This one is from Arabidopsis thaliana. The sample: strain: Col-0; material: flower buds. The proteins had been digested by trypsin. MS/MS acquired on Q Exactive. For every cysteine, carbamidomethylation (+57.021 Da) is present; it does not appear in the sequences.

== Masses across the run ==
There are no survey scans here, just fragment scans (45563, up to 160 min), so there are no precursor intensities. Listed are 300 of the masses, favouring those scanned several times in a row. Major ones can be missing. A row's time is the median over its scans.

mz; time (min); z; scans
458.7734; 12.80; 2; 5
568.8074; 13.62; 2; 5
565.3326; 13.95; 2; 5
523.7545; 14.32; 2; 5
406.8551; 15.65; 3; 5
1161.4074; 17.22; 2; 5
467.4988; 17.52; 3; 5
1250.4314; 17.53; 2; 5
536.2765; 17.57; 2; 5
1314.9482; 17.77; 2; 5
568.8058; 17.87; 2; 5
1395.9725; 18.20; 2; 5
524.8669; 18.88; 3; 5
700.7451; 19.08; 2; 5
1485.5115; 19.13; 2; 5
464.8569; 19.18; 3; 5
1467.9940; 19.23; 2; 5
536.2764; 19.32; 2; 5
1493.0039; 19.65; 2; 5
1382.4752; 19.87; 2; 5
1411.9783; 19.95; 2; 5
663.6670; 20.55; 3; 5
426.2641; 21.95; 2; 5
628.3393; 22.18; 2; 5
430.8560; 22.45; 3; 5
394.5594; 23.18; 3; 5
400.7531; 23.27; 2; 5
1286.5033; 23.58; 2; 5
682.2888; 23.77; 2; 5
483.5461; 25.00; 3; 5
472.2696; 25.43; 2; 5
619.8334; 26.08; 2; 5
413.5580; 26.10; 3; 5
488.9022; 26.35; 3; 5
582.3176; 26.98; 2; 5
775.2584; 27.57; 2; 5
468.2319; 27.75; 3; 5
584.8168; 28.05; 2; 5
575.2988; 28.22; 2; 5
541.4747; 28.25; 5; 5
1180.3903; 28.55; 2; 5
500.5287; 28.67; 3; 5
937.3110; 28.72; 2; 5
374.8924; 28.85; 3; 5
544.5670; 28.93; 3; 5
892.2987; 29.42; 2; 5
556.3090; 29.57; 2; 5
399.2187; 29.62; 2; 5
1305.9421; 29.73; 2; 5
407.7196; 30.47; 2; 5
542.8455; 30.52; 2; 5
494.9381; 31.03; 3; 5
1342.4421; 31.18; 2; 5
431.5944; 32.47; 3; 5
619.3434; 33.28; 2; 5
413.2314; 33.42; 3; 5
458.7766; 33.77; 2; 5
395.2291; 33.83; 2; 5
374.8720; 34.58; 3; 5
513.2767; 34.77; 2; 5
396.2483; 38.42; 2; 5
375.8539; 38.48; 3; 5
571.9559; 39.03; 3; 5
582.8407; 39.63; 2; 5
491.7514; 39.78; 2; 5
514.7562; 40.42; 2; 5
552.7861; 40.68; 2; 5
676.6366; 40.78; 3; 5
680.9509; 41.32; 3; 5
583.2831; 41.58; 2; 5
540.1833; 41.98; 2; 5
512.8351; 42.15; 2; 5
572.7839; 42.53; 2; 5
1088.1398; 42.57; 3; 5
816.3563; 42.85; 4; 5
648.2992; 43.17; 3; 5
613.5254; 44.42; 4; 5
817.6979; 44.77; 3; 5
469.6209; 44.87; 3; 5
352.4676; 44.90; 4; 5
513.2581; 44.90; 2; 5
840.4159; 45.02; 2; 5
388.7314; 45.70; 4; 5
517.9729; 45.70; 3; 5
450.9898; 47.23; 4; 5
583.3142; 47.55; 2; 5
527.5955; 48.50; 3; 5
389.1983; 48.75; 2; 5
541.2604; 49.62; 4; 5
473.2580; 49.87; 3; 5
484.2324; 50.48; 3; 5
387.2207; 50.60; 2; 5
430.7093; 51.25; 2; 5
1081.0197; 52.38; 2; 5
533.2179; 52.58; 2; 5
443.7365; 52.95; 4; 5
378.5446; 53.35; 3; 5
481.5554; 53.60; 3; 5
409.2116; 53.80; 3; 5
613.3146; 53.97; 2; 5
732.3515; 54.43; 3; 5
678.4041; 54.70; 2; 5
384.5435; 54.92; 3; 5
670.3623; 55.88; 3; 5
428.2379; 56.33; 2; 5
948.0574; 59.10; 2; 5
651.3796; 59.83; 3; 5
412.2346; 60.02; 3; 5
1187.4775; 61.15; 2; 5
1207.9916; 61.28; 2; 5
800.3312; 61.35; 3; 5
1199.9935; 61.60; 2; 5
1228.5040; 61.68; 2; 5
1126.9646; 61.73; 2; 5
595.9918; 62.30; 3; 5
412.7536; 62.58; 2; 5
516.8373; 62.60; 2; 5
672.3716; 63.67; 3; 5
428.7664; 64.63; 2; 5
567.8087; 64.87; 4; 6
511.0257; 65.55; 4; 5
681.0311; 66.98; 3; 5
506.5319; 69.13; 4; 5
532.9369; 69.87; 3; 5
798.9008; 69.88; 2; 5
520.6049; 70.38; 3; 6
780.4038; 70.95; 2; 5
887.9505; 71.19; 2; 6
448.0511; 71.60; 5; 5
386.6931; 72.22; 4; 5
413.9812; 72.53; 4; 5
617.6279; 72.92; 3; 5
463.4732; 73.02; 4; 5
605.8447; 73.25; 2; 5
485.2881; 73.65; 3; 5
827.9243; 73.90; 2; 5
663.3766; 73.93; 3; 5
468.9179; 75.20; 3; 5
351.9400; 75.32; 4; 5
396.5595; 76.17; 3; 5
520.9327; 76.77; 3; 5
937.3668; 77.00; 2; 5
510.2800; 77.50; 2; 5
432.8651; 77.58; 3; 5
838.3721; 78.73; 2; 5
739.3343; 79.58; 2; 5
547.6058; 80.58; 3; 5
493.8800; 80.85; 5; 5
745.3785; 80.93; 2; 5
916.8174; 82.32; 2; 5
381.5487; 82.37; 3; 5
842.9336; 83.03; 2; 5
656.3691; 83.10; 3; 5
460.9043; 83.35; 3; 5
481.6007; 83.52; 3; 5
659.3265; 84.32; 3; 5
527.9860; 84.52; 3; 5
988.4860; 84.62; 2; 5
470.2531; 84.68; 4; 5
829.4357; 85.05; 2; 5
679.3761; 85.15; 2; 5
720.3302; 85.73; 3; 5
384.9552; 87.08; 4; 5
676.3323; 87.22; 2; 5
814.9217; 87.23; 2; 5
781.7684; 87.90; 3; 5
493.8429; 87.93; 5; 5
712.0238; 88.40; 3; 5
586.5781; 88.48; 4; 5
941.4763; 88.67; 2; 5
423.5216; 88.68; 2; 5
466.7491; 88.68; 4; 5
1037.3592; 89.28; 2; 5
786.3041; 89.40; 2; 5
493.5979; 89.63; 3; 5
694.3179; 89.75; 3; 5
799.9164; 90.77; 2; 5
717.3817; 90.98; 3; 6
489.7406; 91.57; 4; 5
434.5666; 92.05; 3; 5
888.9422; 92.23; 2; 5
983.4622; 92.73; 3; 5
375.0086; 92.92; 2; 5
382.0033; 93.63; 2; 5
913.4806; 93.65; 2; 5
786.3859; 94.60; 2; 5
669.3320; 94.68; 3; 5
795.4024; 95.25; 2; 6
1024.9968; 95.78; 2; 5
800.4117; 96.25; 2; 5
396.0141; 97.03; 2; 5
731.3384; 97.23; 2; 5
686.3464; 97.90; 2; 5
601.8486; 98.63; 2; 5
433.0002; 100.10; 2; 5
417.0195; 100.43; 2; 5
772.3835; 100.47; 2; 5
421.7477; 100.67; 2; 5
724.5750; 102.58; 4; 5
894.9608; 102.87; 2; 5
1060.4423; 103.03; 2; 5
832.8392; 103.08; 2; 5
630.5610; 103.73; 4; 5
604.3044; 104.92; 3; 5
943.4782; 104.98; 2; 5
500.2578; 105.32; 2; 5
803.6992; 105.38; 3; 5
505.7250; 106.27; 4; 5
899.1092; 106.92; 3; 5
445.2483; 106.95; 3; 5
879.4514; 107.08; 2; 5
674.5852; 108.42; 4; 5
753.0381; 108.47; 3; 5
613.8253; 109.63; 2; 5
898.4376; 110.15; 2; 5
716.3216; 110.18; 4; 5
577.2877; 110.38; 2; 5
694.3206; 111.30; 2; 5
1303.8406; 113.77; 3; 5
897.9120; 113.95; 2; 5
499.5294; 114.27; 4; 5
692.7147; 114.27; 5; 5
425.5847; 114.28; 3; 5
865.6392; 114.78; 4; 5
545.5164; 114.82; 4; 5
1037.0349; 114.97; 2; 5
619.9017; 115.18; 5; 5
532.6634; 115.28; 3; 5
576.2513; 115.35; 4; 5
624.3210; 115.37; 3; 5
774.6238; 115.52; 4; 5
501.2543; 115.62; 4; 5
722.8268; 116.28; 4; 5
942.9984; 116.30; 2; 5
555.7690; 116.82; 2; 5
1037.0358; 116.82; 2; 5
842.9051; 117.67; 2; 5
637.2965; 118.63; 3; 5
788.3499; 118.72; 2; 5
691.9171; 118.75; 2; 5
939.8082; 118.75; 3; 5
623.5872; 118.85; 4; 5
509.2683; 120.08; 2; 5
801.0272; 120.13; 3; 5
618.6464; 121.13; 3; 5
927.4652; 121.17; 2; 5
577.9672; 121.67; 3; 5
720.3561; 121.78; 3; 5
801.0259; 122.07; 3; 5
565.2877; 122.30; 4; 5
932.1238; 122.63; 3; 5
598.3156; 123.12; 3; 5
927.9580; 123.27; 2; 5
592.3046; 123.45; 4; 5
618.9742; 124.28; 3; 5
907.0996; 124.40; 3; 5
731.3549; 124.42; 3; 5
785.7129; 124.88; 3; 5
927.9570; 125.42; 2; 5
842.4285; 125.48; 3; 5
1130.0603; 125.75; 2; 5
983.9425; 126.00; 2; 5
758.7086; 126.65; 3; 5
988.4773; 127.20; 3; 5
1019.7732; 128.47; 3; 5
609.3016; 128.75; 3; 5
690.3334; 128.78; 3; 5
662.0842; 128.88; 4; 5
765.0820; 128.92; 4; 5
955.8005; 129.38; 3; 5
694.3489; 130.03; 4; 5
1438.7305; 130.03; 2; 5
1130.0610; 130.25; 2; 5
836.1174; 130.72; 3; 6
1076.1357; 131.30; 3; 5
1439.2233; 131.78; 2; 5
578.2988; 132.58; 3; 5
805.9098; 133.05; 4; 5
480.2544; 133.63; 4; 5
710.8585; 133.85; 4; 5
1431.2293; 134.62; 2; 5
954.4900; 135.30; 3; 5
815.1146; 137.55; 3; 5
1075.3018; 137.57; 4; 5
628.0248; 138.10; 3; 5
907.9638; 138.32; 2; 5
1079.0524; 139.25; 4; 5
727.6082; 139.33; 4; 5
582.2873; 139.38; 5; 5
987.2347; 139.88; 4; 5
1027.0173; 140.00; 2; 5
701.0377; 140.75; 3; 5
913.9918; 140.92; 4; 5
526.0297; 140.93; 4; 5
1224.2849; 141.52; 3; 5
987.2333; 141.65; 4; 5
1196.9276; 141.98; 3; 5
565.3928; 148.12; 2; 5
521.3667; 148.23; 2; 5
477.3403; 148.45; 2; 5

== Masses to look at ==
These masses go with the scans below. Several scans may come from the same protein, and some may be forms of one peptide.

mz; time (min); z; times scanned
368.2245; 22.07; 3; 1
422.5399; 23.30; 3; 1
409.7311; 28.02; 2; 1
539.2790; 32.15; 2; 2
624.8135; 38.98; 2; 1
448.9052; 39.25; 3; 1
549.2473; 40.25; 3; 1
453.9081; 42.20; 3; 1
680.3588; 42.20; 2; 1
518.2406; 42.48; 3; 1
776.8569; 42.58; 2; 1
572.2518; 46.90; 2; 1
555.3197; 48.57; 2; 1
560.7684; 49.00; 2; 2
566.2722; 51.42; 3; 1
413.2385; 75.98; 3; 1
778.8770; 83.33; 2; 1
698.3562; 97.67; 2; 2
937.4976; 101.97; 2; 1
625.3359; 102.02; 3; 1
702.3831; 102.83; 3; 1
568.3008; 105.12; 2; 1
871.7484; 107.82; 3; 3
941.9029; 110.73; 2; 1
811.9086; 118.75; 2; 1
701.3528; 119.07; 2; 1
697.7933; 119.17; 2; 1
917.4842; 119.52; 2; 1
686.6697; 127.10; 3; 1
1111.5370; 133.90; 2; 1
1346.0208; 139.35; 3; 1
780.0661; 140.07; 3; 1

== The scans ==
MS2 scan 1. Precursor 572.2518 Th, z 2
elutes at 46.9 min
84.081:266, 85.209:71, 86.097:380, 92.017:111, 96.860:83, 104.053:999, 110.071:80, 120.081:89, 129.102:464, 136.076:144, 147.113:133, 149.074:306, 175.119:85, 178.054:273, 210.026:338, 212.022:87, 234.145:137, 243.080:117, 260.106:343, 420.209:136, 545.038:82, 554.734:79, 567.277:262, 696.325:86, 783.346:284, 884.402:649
Interpretation: MQTSEFGESK
Certainty: firm, 99%
Peak annotations: 84.08 is K-NH3 immonium, 104.05 is M immonium, 120.08 is F immonium, 129.10 is y1-H2O, 147.11 is y1, 234.15 is y2, 243.08 is b2-NH3, 260.11 is b2, 420.21 is y4, 567.28 is y5, 696.33 is y6, 783.35 is y7, 884.40 is y8

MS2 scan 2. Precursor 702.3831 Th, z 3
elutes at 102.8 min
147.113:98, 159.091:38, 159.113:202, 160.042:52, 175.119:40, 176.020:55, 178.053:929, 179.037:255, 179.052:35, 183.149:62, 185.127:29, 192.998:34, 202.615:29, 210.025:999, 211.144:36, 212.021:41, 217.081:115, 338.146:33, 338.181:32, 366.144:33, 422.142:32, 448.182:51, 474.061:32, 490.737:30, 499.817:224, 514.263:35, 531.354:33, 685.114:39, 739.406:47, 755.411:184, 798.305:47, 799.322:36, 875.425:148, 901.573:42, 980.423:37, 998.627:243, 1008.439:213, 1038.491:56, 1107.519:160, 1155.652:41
Interpretation: LMDHEDGPLVPEKILVATK
Certainty: good, 90%
Peak annotations: 147.11 is y1, 448.18 is b8++, 499.82 is y9++, 531.35 is y5, 798.31 is b7, 901.57 is y8, 998.63 is y9, 1008.44 is b9, 1107.52 is b10

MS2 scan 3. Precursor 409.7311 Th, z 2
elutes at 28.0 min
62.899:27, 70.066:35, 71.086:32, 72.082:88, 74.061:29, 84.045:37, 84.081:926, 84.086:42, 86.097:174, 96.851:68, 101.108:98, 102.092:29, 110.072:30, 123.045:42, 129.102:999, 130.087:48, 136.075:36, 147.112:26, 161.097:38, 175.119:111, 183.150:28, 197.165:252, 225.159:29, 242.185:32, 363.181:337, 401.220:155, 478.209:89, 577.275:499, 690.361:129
Interpretation: KIVDGMR
Certainty: firm, 99%
Peak annotations: 72.08 is V immonium, 84.08 is K-NH3 immonium, 86.10 is L/I immonium, 101.11 is a1, 175.12 is y1, 225.16 is b2-NH3, 242.19 is b2, 363.18 is y3, 401.22 is p-NH3++, 478.21 is y4, 577.28 is y5, 690.36 is y6

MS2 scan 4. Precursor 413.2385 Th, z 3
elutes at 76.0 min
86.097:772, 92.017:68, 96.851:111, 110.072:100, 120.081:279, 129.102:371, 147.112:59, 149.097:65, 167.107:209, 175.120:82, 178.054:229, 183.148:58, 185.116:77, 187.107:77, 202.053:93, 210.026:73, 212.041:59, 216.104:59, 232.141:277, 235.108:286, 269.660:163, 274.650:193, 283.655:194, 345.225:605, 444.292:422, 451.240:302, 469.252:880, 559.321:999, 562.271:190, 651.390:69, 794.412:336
Interpretation: GARPSPIDVLGR
Certainty: firm, 99%
Peak annotations: 86.10 is L/I immonium, 175.12 is y1, 232.14 is y2, 274.65 is b6-H2O++, 283.66 is b6++, 345.23 is y3, 444.29 is y4, 451.24 is b5-H2O, 469.25 is b5, 559.32 is y5, 794.41 is b8

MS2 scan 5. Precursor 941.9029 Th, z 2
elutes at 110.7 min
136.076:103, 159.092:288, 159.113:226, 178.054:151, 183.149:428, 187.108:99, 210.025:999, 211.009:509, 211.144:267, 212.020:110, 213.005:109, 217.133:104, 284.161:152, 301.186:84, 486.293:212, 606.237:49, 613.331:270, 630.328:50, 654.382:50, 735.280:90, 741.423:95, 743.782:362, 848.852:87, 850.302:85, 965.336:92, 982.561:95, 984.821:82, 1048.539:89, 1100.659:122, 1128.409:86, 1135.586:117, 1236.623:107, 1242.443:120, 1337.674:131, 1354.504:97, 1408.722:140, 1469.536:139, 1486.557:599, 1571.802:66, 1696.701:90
Interpretation: SVPLPFNYDEDDDKDN
Certainty: firm, 99%
Peak annotations: 136.08 is Y immonium, 159.11 is a2, 187.11 is b2, 284.16 is b3, 606.24 is y5, 735.28 is y12-NH3++, 743.78 is y12++, 848.85 is y14++, 850.30 is y7, 965.34 is y8, 1128.41 is y9, 1242.44 is y10, 1469.54 is y12-NH3, 1486.56 is y12, 1696.70 is y14
Probable second peptide in the scan: TPIYATTSFATVAVGNNR (2+, m/z 941.99): 630.33 is y6, 1135.59 is y11, 1337.67 is y13, 1408.72 is y14

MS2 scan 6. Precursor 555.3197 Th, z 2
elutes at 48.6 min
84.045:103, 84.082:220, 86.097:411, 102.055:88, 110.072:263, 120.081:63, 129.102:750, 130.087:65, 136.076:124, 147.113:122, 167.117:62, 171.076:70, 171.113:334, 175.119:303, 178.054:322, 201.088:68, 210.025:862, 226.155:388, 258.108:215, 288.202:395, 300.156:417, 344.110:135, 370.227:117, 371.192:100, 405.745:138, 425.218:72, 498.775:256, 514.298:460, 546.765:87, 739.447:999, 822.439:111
Interpretation: LGEAPKPELR
Certainty: firm, 99%
Peak annotations: 84.05 is E-H2O immonium, 84.08 is K-NH3 immonium, 86.10 is L/I immonium, 102.06 is E immonium, 171.11 is b2, 175.12 is y1, 201.09 is int EA, 226.16 is int PK, 258.11 is int GEA, 288.20 is y2, 300.16 is b3, 370.23 is y6++, 371.19 is b4, 405.75 is y7++, 498.78 is y9++, 514.30 is y4, 739.45 is y6, 822.44 is b8

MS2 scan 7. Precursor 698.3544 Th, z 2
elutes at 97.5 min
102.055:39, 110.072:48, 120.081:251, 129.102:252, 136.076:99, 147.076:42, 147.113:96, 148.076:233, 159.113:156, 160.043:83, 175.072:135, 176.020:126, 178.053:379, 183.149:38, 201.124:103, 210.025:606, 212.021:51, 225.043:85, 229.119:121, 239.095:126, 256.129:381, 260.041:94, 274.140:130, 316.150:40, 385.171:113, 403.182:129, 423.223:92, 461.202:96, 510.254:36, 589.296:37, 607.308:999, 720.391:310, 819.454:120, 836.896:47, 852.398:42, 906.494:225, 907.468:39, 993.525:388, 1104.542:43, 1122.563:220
Interpretation: SSVESSVIPSFEK
Certainty: firm, 99%
Peak annotations: 102.06 is E immonium, 120.08 is F immonium, 129.10 is y1-H2O, 147.08 is a2, 147.11 is y1, 175.07 is b2, 201.12 is int VE-CO, 229.12 is int VE, 256.13 is b3-H2O, 274.14 is b3, 316.15 is int SVE, 385.17 is b4-H2O, 403.18 is b4, 423.22 is y3, 461.20 is int PSFE, 510.25 is y4, 589.30 is y5-H2O, 607.31 is y5, 720.39 is y6, 819.45 is y7, 906.49 is y8, 993.53 is y9, 1104.54 is y10-H2O, 1122.56 is y10

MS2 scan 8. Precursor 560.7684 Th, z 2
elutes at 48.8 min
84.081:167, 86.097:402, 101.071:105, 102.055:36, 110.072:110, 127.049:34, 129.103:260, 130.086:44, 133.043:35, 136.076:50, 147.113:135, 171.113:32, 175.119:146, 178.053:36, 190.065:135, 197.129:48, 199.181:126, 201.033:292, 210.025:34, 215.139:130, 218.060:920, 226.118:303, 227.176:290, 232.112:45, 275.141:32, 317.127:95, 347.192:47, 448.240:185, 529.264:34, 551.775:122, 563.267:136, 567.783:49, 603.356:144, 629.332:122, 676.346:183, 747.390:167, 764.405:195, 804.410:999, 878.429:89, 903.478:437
Interpretation: GCVGALDTAEK
Certainty: firm, 99%
Peak annotations: 84.08 is K-NH3 immonium, 86.10 is L/I immonium, 102.06 is E immonium, 129.10 is y1-H2O, 130.09 is y1-NH3, 133.04 is C(cam) immonium, 147.11 is y1, 190.07 is a2, 218.06 is b2, 317.13 is b3, 347.19 is y3, 448.24 is y4, 563.27 is y5, 676.35 is y6, 747.39 is y7, 804.41 is y8, 903.48 is y9

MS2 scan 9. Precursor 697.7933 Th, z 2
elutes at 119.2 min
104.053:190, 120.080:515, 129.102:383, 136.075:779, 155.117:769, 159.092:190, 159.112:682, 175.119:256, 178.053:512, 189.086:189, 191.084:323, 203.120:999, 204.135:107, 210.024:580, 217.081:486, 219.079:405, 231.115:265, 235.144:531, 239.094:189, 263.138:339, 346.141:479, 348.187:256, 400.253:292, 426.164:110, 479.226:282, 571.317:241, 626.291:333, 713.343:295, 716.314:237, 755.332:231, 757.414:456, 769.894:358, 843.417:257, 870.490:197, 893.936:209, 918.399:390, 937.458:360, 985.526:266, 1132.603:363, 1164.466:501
Interpretation: VMDMYEFMNSK
Certainty: firm, 99%
Peak annotations: 104.05 is M immonium, 120.08 is F immonium, 129.10 is y1-H2O, 136.08 is Y immonium, 203.12 is a2, 231.12 is b2, 346.14 is b3, 348.19 is y3, 479.23 is y4, 626.29 is y5, 755.33 is y6, 918.40 is y7, 1164.47 is y9

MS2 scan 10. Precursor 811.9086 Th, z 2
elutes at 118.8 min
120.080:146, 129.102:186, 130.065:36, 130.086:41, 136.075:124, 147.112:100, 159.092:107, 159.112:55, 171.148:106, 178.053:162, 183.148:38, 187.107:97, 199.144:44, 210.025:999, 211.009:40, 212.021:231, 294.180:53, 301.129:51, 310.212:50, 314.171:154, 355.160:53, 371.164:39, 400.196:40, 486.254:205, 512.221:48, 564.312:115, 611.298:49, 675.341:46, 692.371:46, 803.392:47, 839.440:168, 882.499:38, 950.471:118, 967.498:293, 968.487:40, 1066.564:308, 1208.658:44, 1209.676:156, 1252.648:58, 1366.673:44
Interpretation: AGQNWVQFQGNVFK
Certainty: firm, 99%
Peak annotations: 120.08 is F immonium, 129.10 is y1-H2O, 130.09 is y1-NH3, 147.11 is y1, 159.09 is W immonium, 294.18 is y2, 371.16 is b4, 400.20 is int NWV, 564.31 is y5, 675.34 is y6-NH3, 692.37 is y6, 803.39 is p-NH3++, 839.44 is y7, 950.47 is y8-NH3, 967.50 is y8, 1066.56 is y9, 1252.65 is y10

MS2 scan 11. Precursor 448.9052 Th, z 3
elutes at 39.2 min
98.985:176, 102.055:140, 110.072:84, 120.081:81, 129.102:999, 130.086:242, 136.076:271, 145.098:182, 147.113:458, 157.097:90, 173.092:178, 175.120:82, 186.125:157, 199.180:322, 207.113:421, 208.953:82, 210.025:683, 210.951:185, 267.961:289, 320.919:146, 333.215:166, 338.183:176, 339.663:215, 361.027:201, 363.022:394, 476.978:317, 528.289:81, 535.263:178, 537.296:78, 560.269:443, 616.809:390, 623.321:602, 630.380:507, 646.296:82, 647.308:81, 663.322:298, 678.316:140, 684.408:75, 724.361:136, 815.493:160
Interpretation: VGDEEGKPTVSVK
Certainty: firm, 99%
Peak annotations: 102.06 is E immonium, 129.10 is a2, 130.09 is y1-NH3, 147.11 is y1, 157.10 is b2, 333.22 is y3, 528.29 is y10-H2O++, 537.30 is y10++, 623.32 is y12++, 630.38 is y6, 815.49 is y8

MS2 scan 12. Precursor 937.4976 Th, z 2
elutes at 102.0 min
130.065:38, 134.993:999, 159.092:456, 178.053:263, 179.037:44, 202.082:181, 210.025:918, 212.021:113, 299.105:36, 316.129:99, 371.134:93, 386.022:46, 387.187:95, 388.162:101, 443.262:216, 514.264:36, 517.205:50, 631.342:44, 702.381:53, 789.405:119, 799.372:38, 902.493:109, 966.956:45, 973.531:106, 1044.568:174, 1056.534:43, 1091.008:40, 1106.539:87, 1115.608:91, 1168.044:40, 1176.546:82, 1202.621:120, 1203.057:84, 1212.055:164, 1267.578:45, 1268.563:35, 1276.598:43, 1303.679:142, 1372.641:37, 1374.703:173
Interpretation: LASDIATSAAALSASTPAGAK
Certainty: firm, 99%
Peak annotations: 387.19 is b4, 443.26 is y5, 631.34 is y7, 702.38 is y8, 789.41 is y9, 902.49 is y10, 973.53 is y11, 1044.57 is y12, 1115.61 is y13, 1202.62 is y14, 1303.68 is y15, 1374.70 is y16

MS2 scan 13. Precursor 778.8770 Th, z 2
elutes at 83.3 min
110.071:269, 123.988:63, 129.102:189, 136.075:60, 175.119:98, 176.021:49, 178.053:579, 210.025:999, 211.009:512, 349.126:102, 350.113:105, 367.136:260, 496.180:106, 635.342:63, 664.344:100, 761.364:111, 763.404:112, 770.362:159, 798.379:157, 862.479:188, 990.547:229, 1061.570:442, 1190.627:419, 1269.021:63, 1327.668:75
Interpretation: DNHEAQVQFALER
Certainty: firm, 99%
Peak annotations: 110.07 is H immonium, 175.12 is y1, 349.13 is b3-H2O, 350.11 is b3-NH3, 367.14 is b3, 496.18 is b4, 635.34 is y5, 664.34 is y11++, 763.40 is y6, 770.36 is p-NH3++, 862.48 is y7, 990.55 is y8, 1061.57 is y9, 1190.63 is y10, 1327.67 is y11

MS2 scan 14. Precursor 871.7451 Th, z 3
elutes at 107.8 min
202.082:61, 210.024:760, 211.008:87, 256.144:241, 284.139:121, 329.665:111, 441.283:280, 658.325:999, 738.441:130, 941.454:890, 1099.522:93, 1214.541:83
Interpretation: AQKIPEEGWTMQDGTPWPGNNTR
Certainty: tentative, 60%
Could also be: something else (tentative, 40%)
Peak annotations: 256.14 is int PW-CO, 284.14 is int PW, 329.67 is y6++, 441.28 is b4, 658.33 is y6, 941.45 is y8, 1099.52 is y10, 1214.54 is y11

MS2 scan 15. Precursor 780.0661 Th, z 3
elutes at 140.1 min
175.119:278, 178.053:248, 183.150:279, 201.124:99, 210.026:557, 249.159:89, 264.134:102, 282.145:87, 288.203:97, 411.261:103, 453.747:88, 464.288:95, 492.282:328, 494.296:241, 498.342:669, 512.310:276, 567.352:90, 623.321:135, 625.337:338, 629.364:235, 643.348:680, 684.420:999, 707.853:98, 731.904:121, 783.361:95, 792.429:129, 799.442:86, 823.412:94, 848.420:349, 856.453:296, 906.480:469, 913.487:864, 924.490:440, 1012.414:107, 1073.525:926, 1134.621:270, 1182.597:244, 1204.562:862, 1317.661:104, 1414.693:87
Interpretation: TPSLLMPPSPIMCGGDWPLLR
Certainty: firm, 99%
Peak annotations: 175.12 is y1, 201.12 is int SL, 264.13 is int PPS-H2O, 282.15 is int PPS, 288.20 is y2, 411.26 is int PSLL, 492.28 is int PPSPI, 494.30 is b5-H2O, 498.34 is y4, 512.31 is b5, 623.32 is int PPSPIM, 625.34 is b6-H2O, 643.35 is b6, 684.42 is y5, 707.85 is y12++, 799.44 is y6, 848.42 is y15++, 856.45 is y7, 906.48 is b9-H2O, 913.49 is y8, 924.49 is b9, 1073.53 is y9, 1134.62 is b11, 1204.56 is y10, 1317.66 is y11, 1414.69 is y12

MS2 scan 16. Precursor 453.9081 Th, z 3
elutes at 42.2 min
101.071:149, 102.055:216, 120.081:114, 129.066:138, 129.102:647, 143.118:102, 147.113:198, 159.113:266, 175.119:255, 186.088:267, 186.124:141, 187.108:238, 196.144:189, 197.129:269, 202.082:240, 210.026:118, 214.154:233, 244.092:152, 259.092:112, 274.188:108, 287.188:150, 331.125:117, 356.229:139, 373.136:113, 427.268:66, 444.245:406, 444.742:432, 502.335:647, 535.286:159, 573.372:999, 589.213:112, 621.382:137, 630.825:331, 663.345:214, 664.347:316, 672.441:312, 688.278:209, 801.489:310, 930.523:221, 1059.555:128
Interpretation: VSNEEEVAGGKLK
Certainty: firm, 99%
Peak annotations: 101.07 is int AG-CO, 102.06 is E immonium, 129.07 is int AG, 129.10 is y1-H2O, 147.11 is y1, 159.11 is a2, 186.09 is int AGG, 186.12 is int GK, 187.11 is b2, 202.08 is int SN, 244.09 is int NE, 259.09 is int EE, 287.19 is y6++, 331.13 is int SNE, 356.23 is int GGKL, 373.14 is int NEE, 502.34 is y5, 573.37 is y6, 630.83 is y12++, 672.44 is y7, 688.28 is b6, 801.49 is y8, 930.52 is y9

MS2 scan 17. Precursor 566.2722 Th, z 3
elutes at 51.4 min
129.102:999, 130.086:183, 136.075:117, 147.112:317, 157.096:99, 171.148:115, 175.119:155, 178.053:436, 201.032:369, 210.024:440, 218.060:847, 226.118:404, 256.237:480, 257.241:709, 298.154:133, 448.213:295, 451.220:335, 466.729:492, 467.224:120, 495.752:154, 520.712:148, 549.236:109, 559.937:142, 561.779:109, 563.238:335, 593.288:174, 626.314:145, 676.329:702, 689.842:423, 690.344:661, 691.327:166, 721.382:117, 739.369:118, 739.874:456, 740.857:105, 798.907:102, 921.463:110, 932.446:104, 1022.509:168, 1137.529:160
Interpretation: GCVGALDTAEKSTGSGGK picked at isotope +2
Certainty: good, 90%
Peak annotations: 129.10 is y1-H2O, 130.09 is y1-NH3, 147.11 is y1, 218.06 is b2, 593.29 is y7, 689.84 is y15++, 690.34 is y15++ isotope, 721.38 is y8, 739.37 is y16++, 739.87 is y16++ isotope, 921.46 is y10, 1022.51 is y11, 1137.53 is y12

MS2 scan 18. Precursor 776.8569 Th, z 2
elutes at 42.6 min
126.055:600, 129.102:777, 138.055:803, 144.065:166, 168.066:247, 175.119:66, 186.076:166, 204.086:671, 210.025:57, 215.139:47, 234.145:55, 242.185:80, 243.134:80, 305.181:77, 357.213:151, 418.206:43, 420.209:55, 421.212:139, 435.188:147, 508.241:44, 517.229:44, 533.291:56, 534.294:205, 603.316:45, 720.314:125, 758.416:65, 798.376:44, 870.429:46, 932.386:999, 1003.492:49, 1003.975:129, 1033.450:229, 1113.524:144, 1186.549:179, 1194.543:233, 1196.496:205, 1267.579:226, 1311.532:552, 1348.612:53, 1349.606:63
Interpretation: LKDYTPCQEQDR
Certainty: firm, 99%
Peak annotations: 175.12 is y1, 242.19 is b2, 357.21 is b3, 418.21 is y3, 508.24 is int KDYT, 517.23 is y8++, 603.32 is b5-H2O, 720.31 is y11++, 932.39 is y7, 1033.45 is y8, 1196.50 is y9, 1311.53 is y10

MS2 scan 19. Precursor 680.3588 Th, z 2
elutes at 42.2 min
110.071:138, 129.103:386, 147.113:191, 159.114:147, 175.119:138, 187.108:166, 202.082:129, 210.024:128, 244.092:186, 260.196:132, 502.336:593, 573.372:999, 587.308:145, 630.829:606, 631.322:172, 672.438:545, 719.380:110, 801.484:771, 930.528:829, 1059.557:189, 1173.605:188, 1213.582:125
The same neutral mass as scan 16, in a different charge state and at about the same time. Recurring here: scan 16's b2, y1, y5, y6, y7, y8, y9 and y12++.
Interpretation: VSNEEEVAGGKLK
Certainty: firm, 99%
Peak annotations: 129.10 is y1-H2O, 147.11 is y1, 159.11 is a2, 187.11 is b2, 202.08 is int SN, 244.09 is int NE, 260.20 is y2, 502.34 is y5, 573.37 is y6, 587.31 is y11++, 630.83 is y12++, 672.44 is y7, 801.48 is y8, 930.53 is y9, 1059.56 is y10, 1173.61 is y11

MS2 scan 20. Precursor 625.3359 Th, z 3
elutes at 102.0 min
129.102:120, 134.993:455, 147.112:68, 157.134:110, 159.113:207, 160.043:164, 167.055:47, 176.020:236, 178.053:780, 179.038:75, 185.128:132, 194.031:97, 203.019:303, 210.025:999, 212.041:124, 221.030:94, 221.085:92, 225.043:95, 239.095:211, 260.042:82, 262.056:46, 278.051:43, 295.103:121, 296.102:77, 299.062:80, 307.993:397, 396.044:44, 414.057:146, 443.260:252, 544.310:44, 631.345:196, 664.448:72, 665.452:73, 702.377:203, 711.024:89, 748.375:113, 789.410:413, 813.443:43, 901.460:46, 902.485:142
The same neutral mass as scan 12, at another charge and at about the same time. Shared peaks include that scan's y5, y7, y8, y9 and y10.
Interpretation: LASDIATSAAALSASTPAGAK
Certainty: good, 90%
Peak annotations: 129.10 is y1-H2O, 147.11 is y1, 157.13 is a2, 185.13 is b2, 443.26 is y5, 544.31 is y6, 631.35 is y7, 702.38 is y8, 789.41 is y9, 901.46 is b10, 902.49 is y10

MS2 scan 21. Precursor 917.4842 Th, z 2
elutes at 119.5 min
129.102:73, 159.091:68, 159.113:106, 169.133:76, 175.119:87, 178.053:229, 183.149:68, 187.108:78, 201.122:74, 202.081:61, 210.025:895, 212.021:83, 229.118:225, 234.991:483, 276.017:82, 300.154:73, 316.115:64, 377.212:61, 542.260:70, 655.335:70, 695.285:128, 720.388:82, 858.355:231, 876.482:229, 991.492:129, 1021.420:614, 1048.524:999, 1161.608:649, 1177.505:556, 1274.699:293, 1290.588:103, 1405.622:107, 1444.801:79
Interpretation: SNSTGLLLGDGVTEITTR
Certainty: firm, 99%
Peak annotations: 175.12 is y1, 202.08 is b2, 377.21 is y3, 542.26 is b6-H2O, 655.34 is b7-H2O, 720.39 is y6, 876.48 is y8, 991.49 is y9, 1048.52 is y10, 1161.61 is y11, 1274.70 is y12, 1444.80 is y14

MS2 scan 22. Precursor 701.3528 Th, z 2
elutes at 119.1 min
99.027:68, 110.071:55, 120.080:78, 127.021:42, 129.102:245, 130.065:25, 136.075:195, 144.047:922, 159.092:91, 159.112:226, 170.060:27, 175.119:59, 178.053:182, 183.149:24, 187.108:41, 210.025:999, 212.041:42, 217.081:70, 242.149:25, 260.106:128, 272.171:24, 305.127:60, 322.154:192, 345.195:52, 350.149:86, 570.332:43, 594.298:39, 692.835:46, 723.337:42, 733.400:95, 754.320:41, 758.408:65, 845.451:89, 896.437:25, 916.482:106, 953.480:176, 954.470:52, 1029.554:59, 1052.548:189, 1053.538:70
Interpretation: WYVGYYGIQPR
Certainty: firm, 99%
Peak annotations: 136.08 is Y immonium, 159.09 is W immonium, 175.12 is y1, 272.17 is y2, 322.15 is a2, 350.15 is b2, 570.33 is y5, 692.84 is p-NH3++, 733.40 is y6, 953.48 is y8, 1052.55 is y9

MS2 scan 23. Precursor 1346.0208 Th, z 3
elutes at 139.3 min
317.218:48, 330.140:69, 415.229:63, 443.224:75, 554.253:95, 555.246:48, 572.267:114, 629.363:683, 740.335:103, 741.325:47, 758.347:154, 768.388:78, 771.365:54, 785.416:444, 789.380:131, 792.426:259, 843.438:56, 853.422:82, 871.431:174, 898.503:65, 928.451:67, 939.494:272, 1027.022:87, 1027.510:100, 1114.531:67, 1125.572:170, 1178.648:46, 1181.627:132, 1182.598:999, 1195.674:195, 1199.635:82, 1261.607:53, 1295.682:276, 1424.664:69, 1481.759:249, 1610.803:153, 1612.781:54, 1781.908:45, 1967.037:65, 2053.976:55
Interpretation: none found

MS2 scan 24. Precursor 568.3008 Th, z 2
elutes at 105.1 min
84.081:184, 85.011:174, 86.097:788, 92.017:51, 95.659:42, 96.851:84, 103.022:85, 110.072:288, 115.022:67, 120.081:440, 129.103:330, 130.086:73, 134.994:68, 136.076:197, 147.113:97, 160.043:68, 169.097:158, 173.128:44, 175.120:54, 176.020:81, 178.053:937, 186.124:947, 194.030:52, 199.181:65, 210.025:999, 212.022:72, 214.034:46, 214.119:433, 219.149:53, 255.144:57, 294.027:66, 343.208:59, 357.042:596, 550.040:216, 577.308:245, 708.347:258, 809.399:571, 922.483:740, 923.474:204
Interpretation: NVLTMSFAPR
Certainty: firm, 99%
Peak annotations: 86.10 is L/I immonium, 120.08 is F immonium, 169.10 is int AP, 175.12 is y1, 186.12 is a2, 214.12 is b2, 255.14 is y2-NH3, 343.21 is y3, 577.31 is y5, 708.35 is y6, 809.40 is y7, 922.48 is y8

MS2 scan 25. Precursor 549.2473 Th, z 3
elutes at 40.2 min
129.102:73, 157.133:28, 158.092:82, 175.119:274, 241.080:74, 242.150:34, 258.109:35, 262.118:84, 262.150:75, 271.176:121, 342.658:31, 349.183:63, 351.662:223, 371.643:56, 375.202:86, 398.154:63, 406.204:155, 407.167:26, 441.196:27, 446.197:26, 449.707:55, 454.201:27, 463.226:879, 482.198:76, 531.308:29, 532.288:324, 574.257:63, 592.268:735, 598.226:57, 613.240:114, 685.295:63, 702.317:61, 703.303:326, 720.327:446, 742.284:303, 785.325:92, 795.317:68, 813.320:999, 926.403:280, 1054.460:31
Interpretation: SQEHMEAIQEGGSSR
Certainty: firm, 99%
Peak annotations: 158.09 is y1-NH3, 175.12 is y1, 242.15 is int IQ, 258.11 is int QE, 262.15 is y2, 349.18 is y3, 351.66 is y7-H2O++, 371.64 is b6++, 398.15 is b7-H2O++, 406.20 is y4, 407.17 is b7++, 446.20 is y5-NH3, 454.20 is a4, 463.23 is y5, 482.20 is b4, 574.26 is y6-H2O, 592.27 is y6, 613.24 is b5, 702.32 is y7-H2O, 703.30 is y7-NH3, 720.33 is y7, 742.28 is b6, 785.33 is a7, 813.32 is b7, 926.40 is b8, 1054.46 is b9

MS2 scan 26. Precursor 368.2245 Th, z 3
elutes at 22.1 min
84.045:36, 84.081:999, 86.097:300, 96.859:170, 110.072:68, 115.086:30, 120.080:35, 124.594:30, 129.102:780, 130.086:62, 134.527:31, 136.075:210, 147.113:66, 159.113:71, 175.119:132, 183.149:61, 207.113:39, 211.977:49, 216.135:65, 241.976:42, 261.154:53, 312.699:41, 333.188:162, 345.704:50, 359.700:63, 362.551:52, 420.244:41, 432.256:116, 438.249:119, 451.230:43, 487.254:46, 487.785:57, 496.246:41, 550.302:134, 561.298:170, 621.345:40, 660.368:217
Interpretation: KVSKVEVGTR
Certainty: firm, 99%
Peak annotations: 84.05 is E-H2O immonium, 84.08 is K-NH3 immonium, 175.12 is y1, 333.19 is y3, 362.55 is p-NH3+++, 432.26 is y4, 438.25 is y8++, 487.79 is y9++, 561.30 is y5, 660.37 is y6

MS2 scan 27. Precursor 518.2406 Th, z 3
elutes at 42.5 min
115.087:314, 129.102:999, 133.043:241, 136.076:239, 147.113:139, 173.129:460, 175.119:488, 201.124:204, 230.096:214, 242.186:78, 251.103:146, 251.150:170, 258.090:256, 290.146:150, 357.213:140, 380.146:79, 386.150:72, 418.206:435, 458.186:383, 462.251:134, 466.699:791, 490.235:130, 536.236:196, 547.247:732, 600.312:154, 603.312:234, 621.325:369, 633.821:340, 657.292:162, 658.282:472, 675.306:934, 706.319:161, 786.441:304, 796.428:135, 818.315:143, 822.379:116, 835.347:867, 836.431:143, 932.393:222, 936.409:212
Same neutral mass as scan 18, in a different charge state and at about the same time. Recurring here: scan 18's b2, b3, y1, y3 and y7.
Interpretation: LKDYTPCQEQDR
Certainty: firm, 98%
Peak annotations: 133.04 is C(cam) immonium, 136.08 is Y immonium, 175.12 is y1, 230.10 is int PC-CO, 242.19 is b2, 258.09 is int PC, 290.15 is y2, 357.21 is b3, 380.15 is int DYT, 386.15 is int PCQ, 418.21 is y3, 458.19 is y7-NH3++, 466.70 is y7++, 547.25 is y4, 603.31 is b5-H2O, 621.33 is b5, 657.29 is y5-H2O, 658.28 is y5-NH3, 675.31 is y5, 818.32 is y6-NH3, 932.39 is y7

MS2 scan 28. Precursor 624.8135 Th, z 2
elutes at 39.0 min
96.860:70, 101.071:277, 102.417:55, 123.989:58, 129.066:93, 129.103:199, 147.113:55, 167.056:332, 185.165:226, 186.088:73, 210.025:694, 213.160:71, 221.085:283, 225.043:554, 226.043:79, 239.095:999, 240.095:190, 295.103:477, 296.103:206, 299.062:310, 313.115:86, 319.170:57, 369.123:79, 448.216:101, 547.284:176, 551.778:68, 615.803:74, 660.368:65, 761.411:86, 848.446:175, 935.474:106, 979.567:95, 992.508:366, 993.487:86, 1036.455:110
Interpretation: AGQGSSTLVESGR
Certainty: firm, 99%
Peak annotations: 101.07 is a2, 129.07 is b2, 240.10 is b3-NH3, 319.17 is y3, 448.22 is y4, 547.28 is y5, 551.78 is y11-H2O++, 615.80 is p-H2O++, 660.37 is y6, 761.41 is y7, 848.45 is y8, 935.47 is y9, 992.51 is y10

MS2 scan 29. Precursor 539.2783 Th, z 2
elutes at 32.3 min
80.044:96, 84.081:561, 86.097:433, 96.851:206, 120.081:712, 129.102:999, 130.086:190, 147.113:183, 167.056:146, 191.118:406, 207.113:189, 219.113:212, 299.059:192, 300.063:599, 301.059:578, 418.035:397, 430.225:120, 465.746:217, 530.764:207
Interpretation: not identified

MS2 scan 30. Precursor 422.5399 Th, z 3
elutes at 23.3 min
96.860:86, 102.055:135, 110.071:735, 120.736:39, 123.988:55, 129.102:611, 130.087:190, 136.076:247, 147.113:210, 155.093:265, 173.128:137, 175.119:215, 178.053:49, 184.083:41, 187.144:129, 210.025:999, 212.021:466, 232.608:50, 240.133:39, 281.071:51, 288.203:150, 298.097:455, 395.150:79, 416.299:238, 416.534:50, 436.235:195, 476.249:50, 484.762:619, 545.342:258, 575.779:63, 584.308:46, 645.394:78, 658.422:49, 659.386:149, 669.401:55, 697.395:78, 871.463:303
Interpretation: HCPPDNEKLR
Certainty: firm, 99%
Peak annotations: 102.06 is E immonium, 110.07 is H immonium, 175.12 is y1, 288.20 is y2, 298.10 is b2, 395.15 is b3, 416.30 is y3, 416.53 is p-H2O+++, 436.24 is y7++, 476.25 is y8-NH3++, 484.76 is y8++, 545.34 is y4, 659.39 is y5, 871.46 is y7

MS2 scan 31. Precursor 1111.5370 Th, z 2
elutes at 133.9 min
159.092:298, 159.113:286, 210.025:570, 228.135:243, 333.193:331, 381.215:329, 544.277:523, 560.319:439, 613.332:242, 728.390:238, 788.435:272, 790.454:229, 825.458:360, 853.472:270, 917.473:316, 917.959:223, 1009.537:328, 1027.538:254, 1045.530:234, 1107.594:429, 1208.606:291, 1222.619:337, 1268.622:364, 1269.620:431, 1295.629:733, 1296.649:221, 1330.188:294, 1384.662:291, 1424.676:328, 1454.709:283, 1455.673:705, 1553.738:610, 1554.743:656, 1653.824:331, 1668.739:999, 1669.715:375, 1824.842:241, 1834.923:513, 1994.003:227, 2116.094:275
Interpretation: GLINGVDEESYQEDINLWK
Certainty: firm, 99%
Peak annotations: 159.09 is W immonium, 333.19 is y2, 381.22 is b4-NH3, 560.32 is y4, 788.44 is y6, 917.47 is y7, 1027.54 is y8-H2O, 1045.53 is y8, 1208.61 is y9, 1295.63 is y10, 1424.68 is y11, 1553.74 is y12, 1554.74 is y12 isotope, 1668.74 is y13, 1824.84 is y15

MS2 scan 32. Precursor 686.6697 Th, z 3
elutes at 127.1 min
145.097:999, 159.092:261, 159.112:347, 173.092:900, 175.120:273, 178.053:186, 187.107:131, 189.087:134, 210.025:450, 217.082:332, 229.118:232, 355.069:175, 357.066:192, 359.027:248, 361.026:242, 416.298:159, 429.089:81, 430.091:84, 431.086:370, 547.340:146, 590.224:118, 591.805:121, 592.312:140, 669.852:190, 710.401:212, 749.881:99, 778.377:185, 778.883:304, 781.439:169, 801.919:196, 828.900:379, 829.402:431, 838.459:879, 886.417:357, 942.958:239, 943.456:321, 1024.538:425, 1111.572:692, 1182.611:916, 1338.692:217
Interpretation: TALDTGCGVASWGAYMLKR picked at isotope +1
Certainty: firm, 99%
Peak annotations: 145.10 is a2, 159.09 is W immonium, 173.09 is b2, 175.12 is y1, 189.09 is int DT-CO, 217.08 is int DT, 229.12 is int LD, 416.30 is y3, 547.34 is y4, 591.81 is y10++, 592.31 is y10++ isotope, 669.85 is y12++, 710.40 is y5, 778.38 is y14++, 778.88 is y14++ isotope, 781.44 is y6, 828.90 is y15++, 829.40 is y15++ isotope, 838.46 is y7, 886.42 is y16++, 942.96 is y17++, 943.46 is y17++ isotope, 1024.54 is y8, 1111.57 is y9, 1182.61 is y10, 1338.69 is y12

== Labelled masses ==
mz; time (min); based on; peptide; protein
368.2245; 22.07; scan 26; KVSKVEVGTR; At2g21160
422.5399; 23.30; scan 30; HCPPDNEKLR; At4g18030
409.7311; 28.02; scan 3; KIVDGMR; At4g18030
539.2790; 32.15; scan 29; unknown; -
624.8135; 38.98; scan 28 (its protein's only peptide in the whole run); AGQGSSTLVESGR; MUD21.12 (rests on one peptide)
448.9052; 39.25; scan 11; VGDEEGKPTVSVK; Cellulose synthase (A0A7G2F7Q9)
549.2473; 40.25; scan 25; SQEHMEAIQEGGSSR; PHO1;H3
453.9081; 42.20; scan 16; VSNEEEVAGGKLK; At4g18030
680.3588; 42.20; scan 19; VSNEEEVAGGKLK; At4g18030
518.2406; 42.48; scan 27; LKDYTPCQEQDR; At4g18030
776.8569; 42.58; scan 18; LKDYTPCQEQDR; At4g18030
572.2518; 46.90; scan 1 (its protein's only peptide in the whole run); MQTSEFGESK; PNC1 (rests on one peptide)
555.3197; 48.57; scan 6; LGEAPKPELR; At4g20460
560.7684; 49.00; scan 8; GCVGALDTAEK; GAE6
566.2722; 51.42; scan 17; GCVGALDTAEKSTGSGGK picked at isotope +2; GAE6
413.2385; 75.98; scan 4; GARPSPIDVLGR; PHO1;H3
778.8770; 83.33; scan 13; DNHEAQVQFALER; At4g18030 (or a close relative)
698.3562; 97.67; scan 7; SSVESSVIPSFEK; VCS
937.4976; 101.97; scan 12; LASDIATSAAALSASTPAGAK; PHO1;H3
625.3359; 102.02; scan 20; LASDIATSAAALSASTPAGAK; PHO1;H3
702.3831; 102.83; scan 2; LMDHEDGPLVPEKILVATK; At4g18030
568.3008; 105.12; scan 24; NVLTMSFAPR; At4g18030
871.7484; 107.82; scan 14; AQKIPEEGWTMQDGTPWPGNNTR (uncertain); Cellulose synthase (A0A7G2F7Q9), if the peptide is right
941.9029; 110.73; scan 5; SVPLPFNYDEDDDKDN; PHO1;H3
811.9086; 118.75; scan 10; AGQNWVQFQGNVFK; At4g18030
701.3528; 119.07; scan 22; WYVGYYGIQPR; GAE6
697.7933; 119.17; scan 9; VMDMYEFMNSK; RRA3 (or a close relative)
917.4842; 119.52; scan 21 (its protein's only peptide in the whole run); SNSTGLLLGDGVTEITTR; Dbj|BAA95714.1 (Q9FM34) (rests on one peptide)
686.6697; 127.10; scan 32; TALDTGCGVASWGAYMLKR picked at isotope +1; At4g18030
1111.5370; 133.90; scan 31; GLINGVDEESYQEDINLWK; At4g18030
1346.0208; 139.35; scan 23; unknown; -
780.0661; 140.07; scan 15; TPSLLMPPSPIMCGGDWPLLR; At2g21390

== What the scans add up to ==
- Scans 2, 3, 10, 13, 16, 18, 19, 24, 27, 30, 31 and 32: 10 peptides of Probable methyltransferase PMT14 (At4g18030, Q94EJ6). These scans cover residues 92-103, 118-127, 164-177, 209-250, 396-408, 424-442, 571-577 and 582-600 of its 621 residues. 1 of the peptides could also come from a close relative.
- Scans 4, 5, 12, 20 and 25: 4 peptides of Phosphate transporter PHO1 homolog 3 (PHO1;H3, Q6R8G7). These scans cover residues 186-206, 212-226, 262-273 and 798-813 of its 813 residues.
- Scans 8, 17 and 22: 3 peptides of UDP-glucuronate 4-epimerase 6 (GAE6, Q9LIS3). These scans cover residues 341-358 and 438-448 of its 460 residues.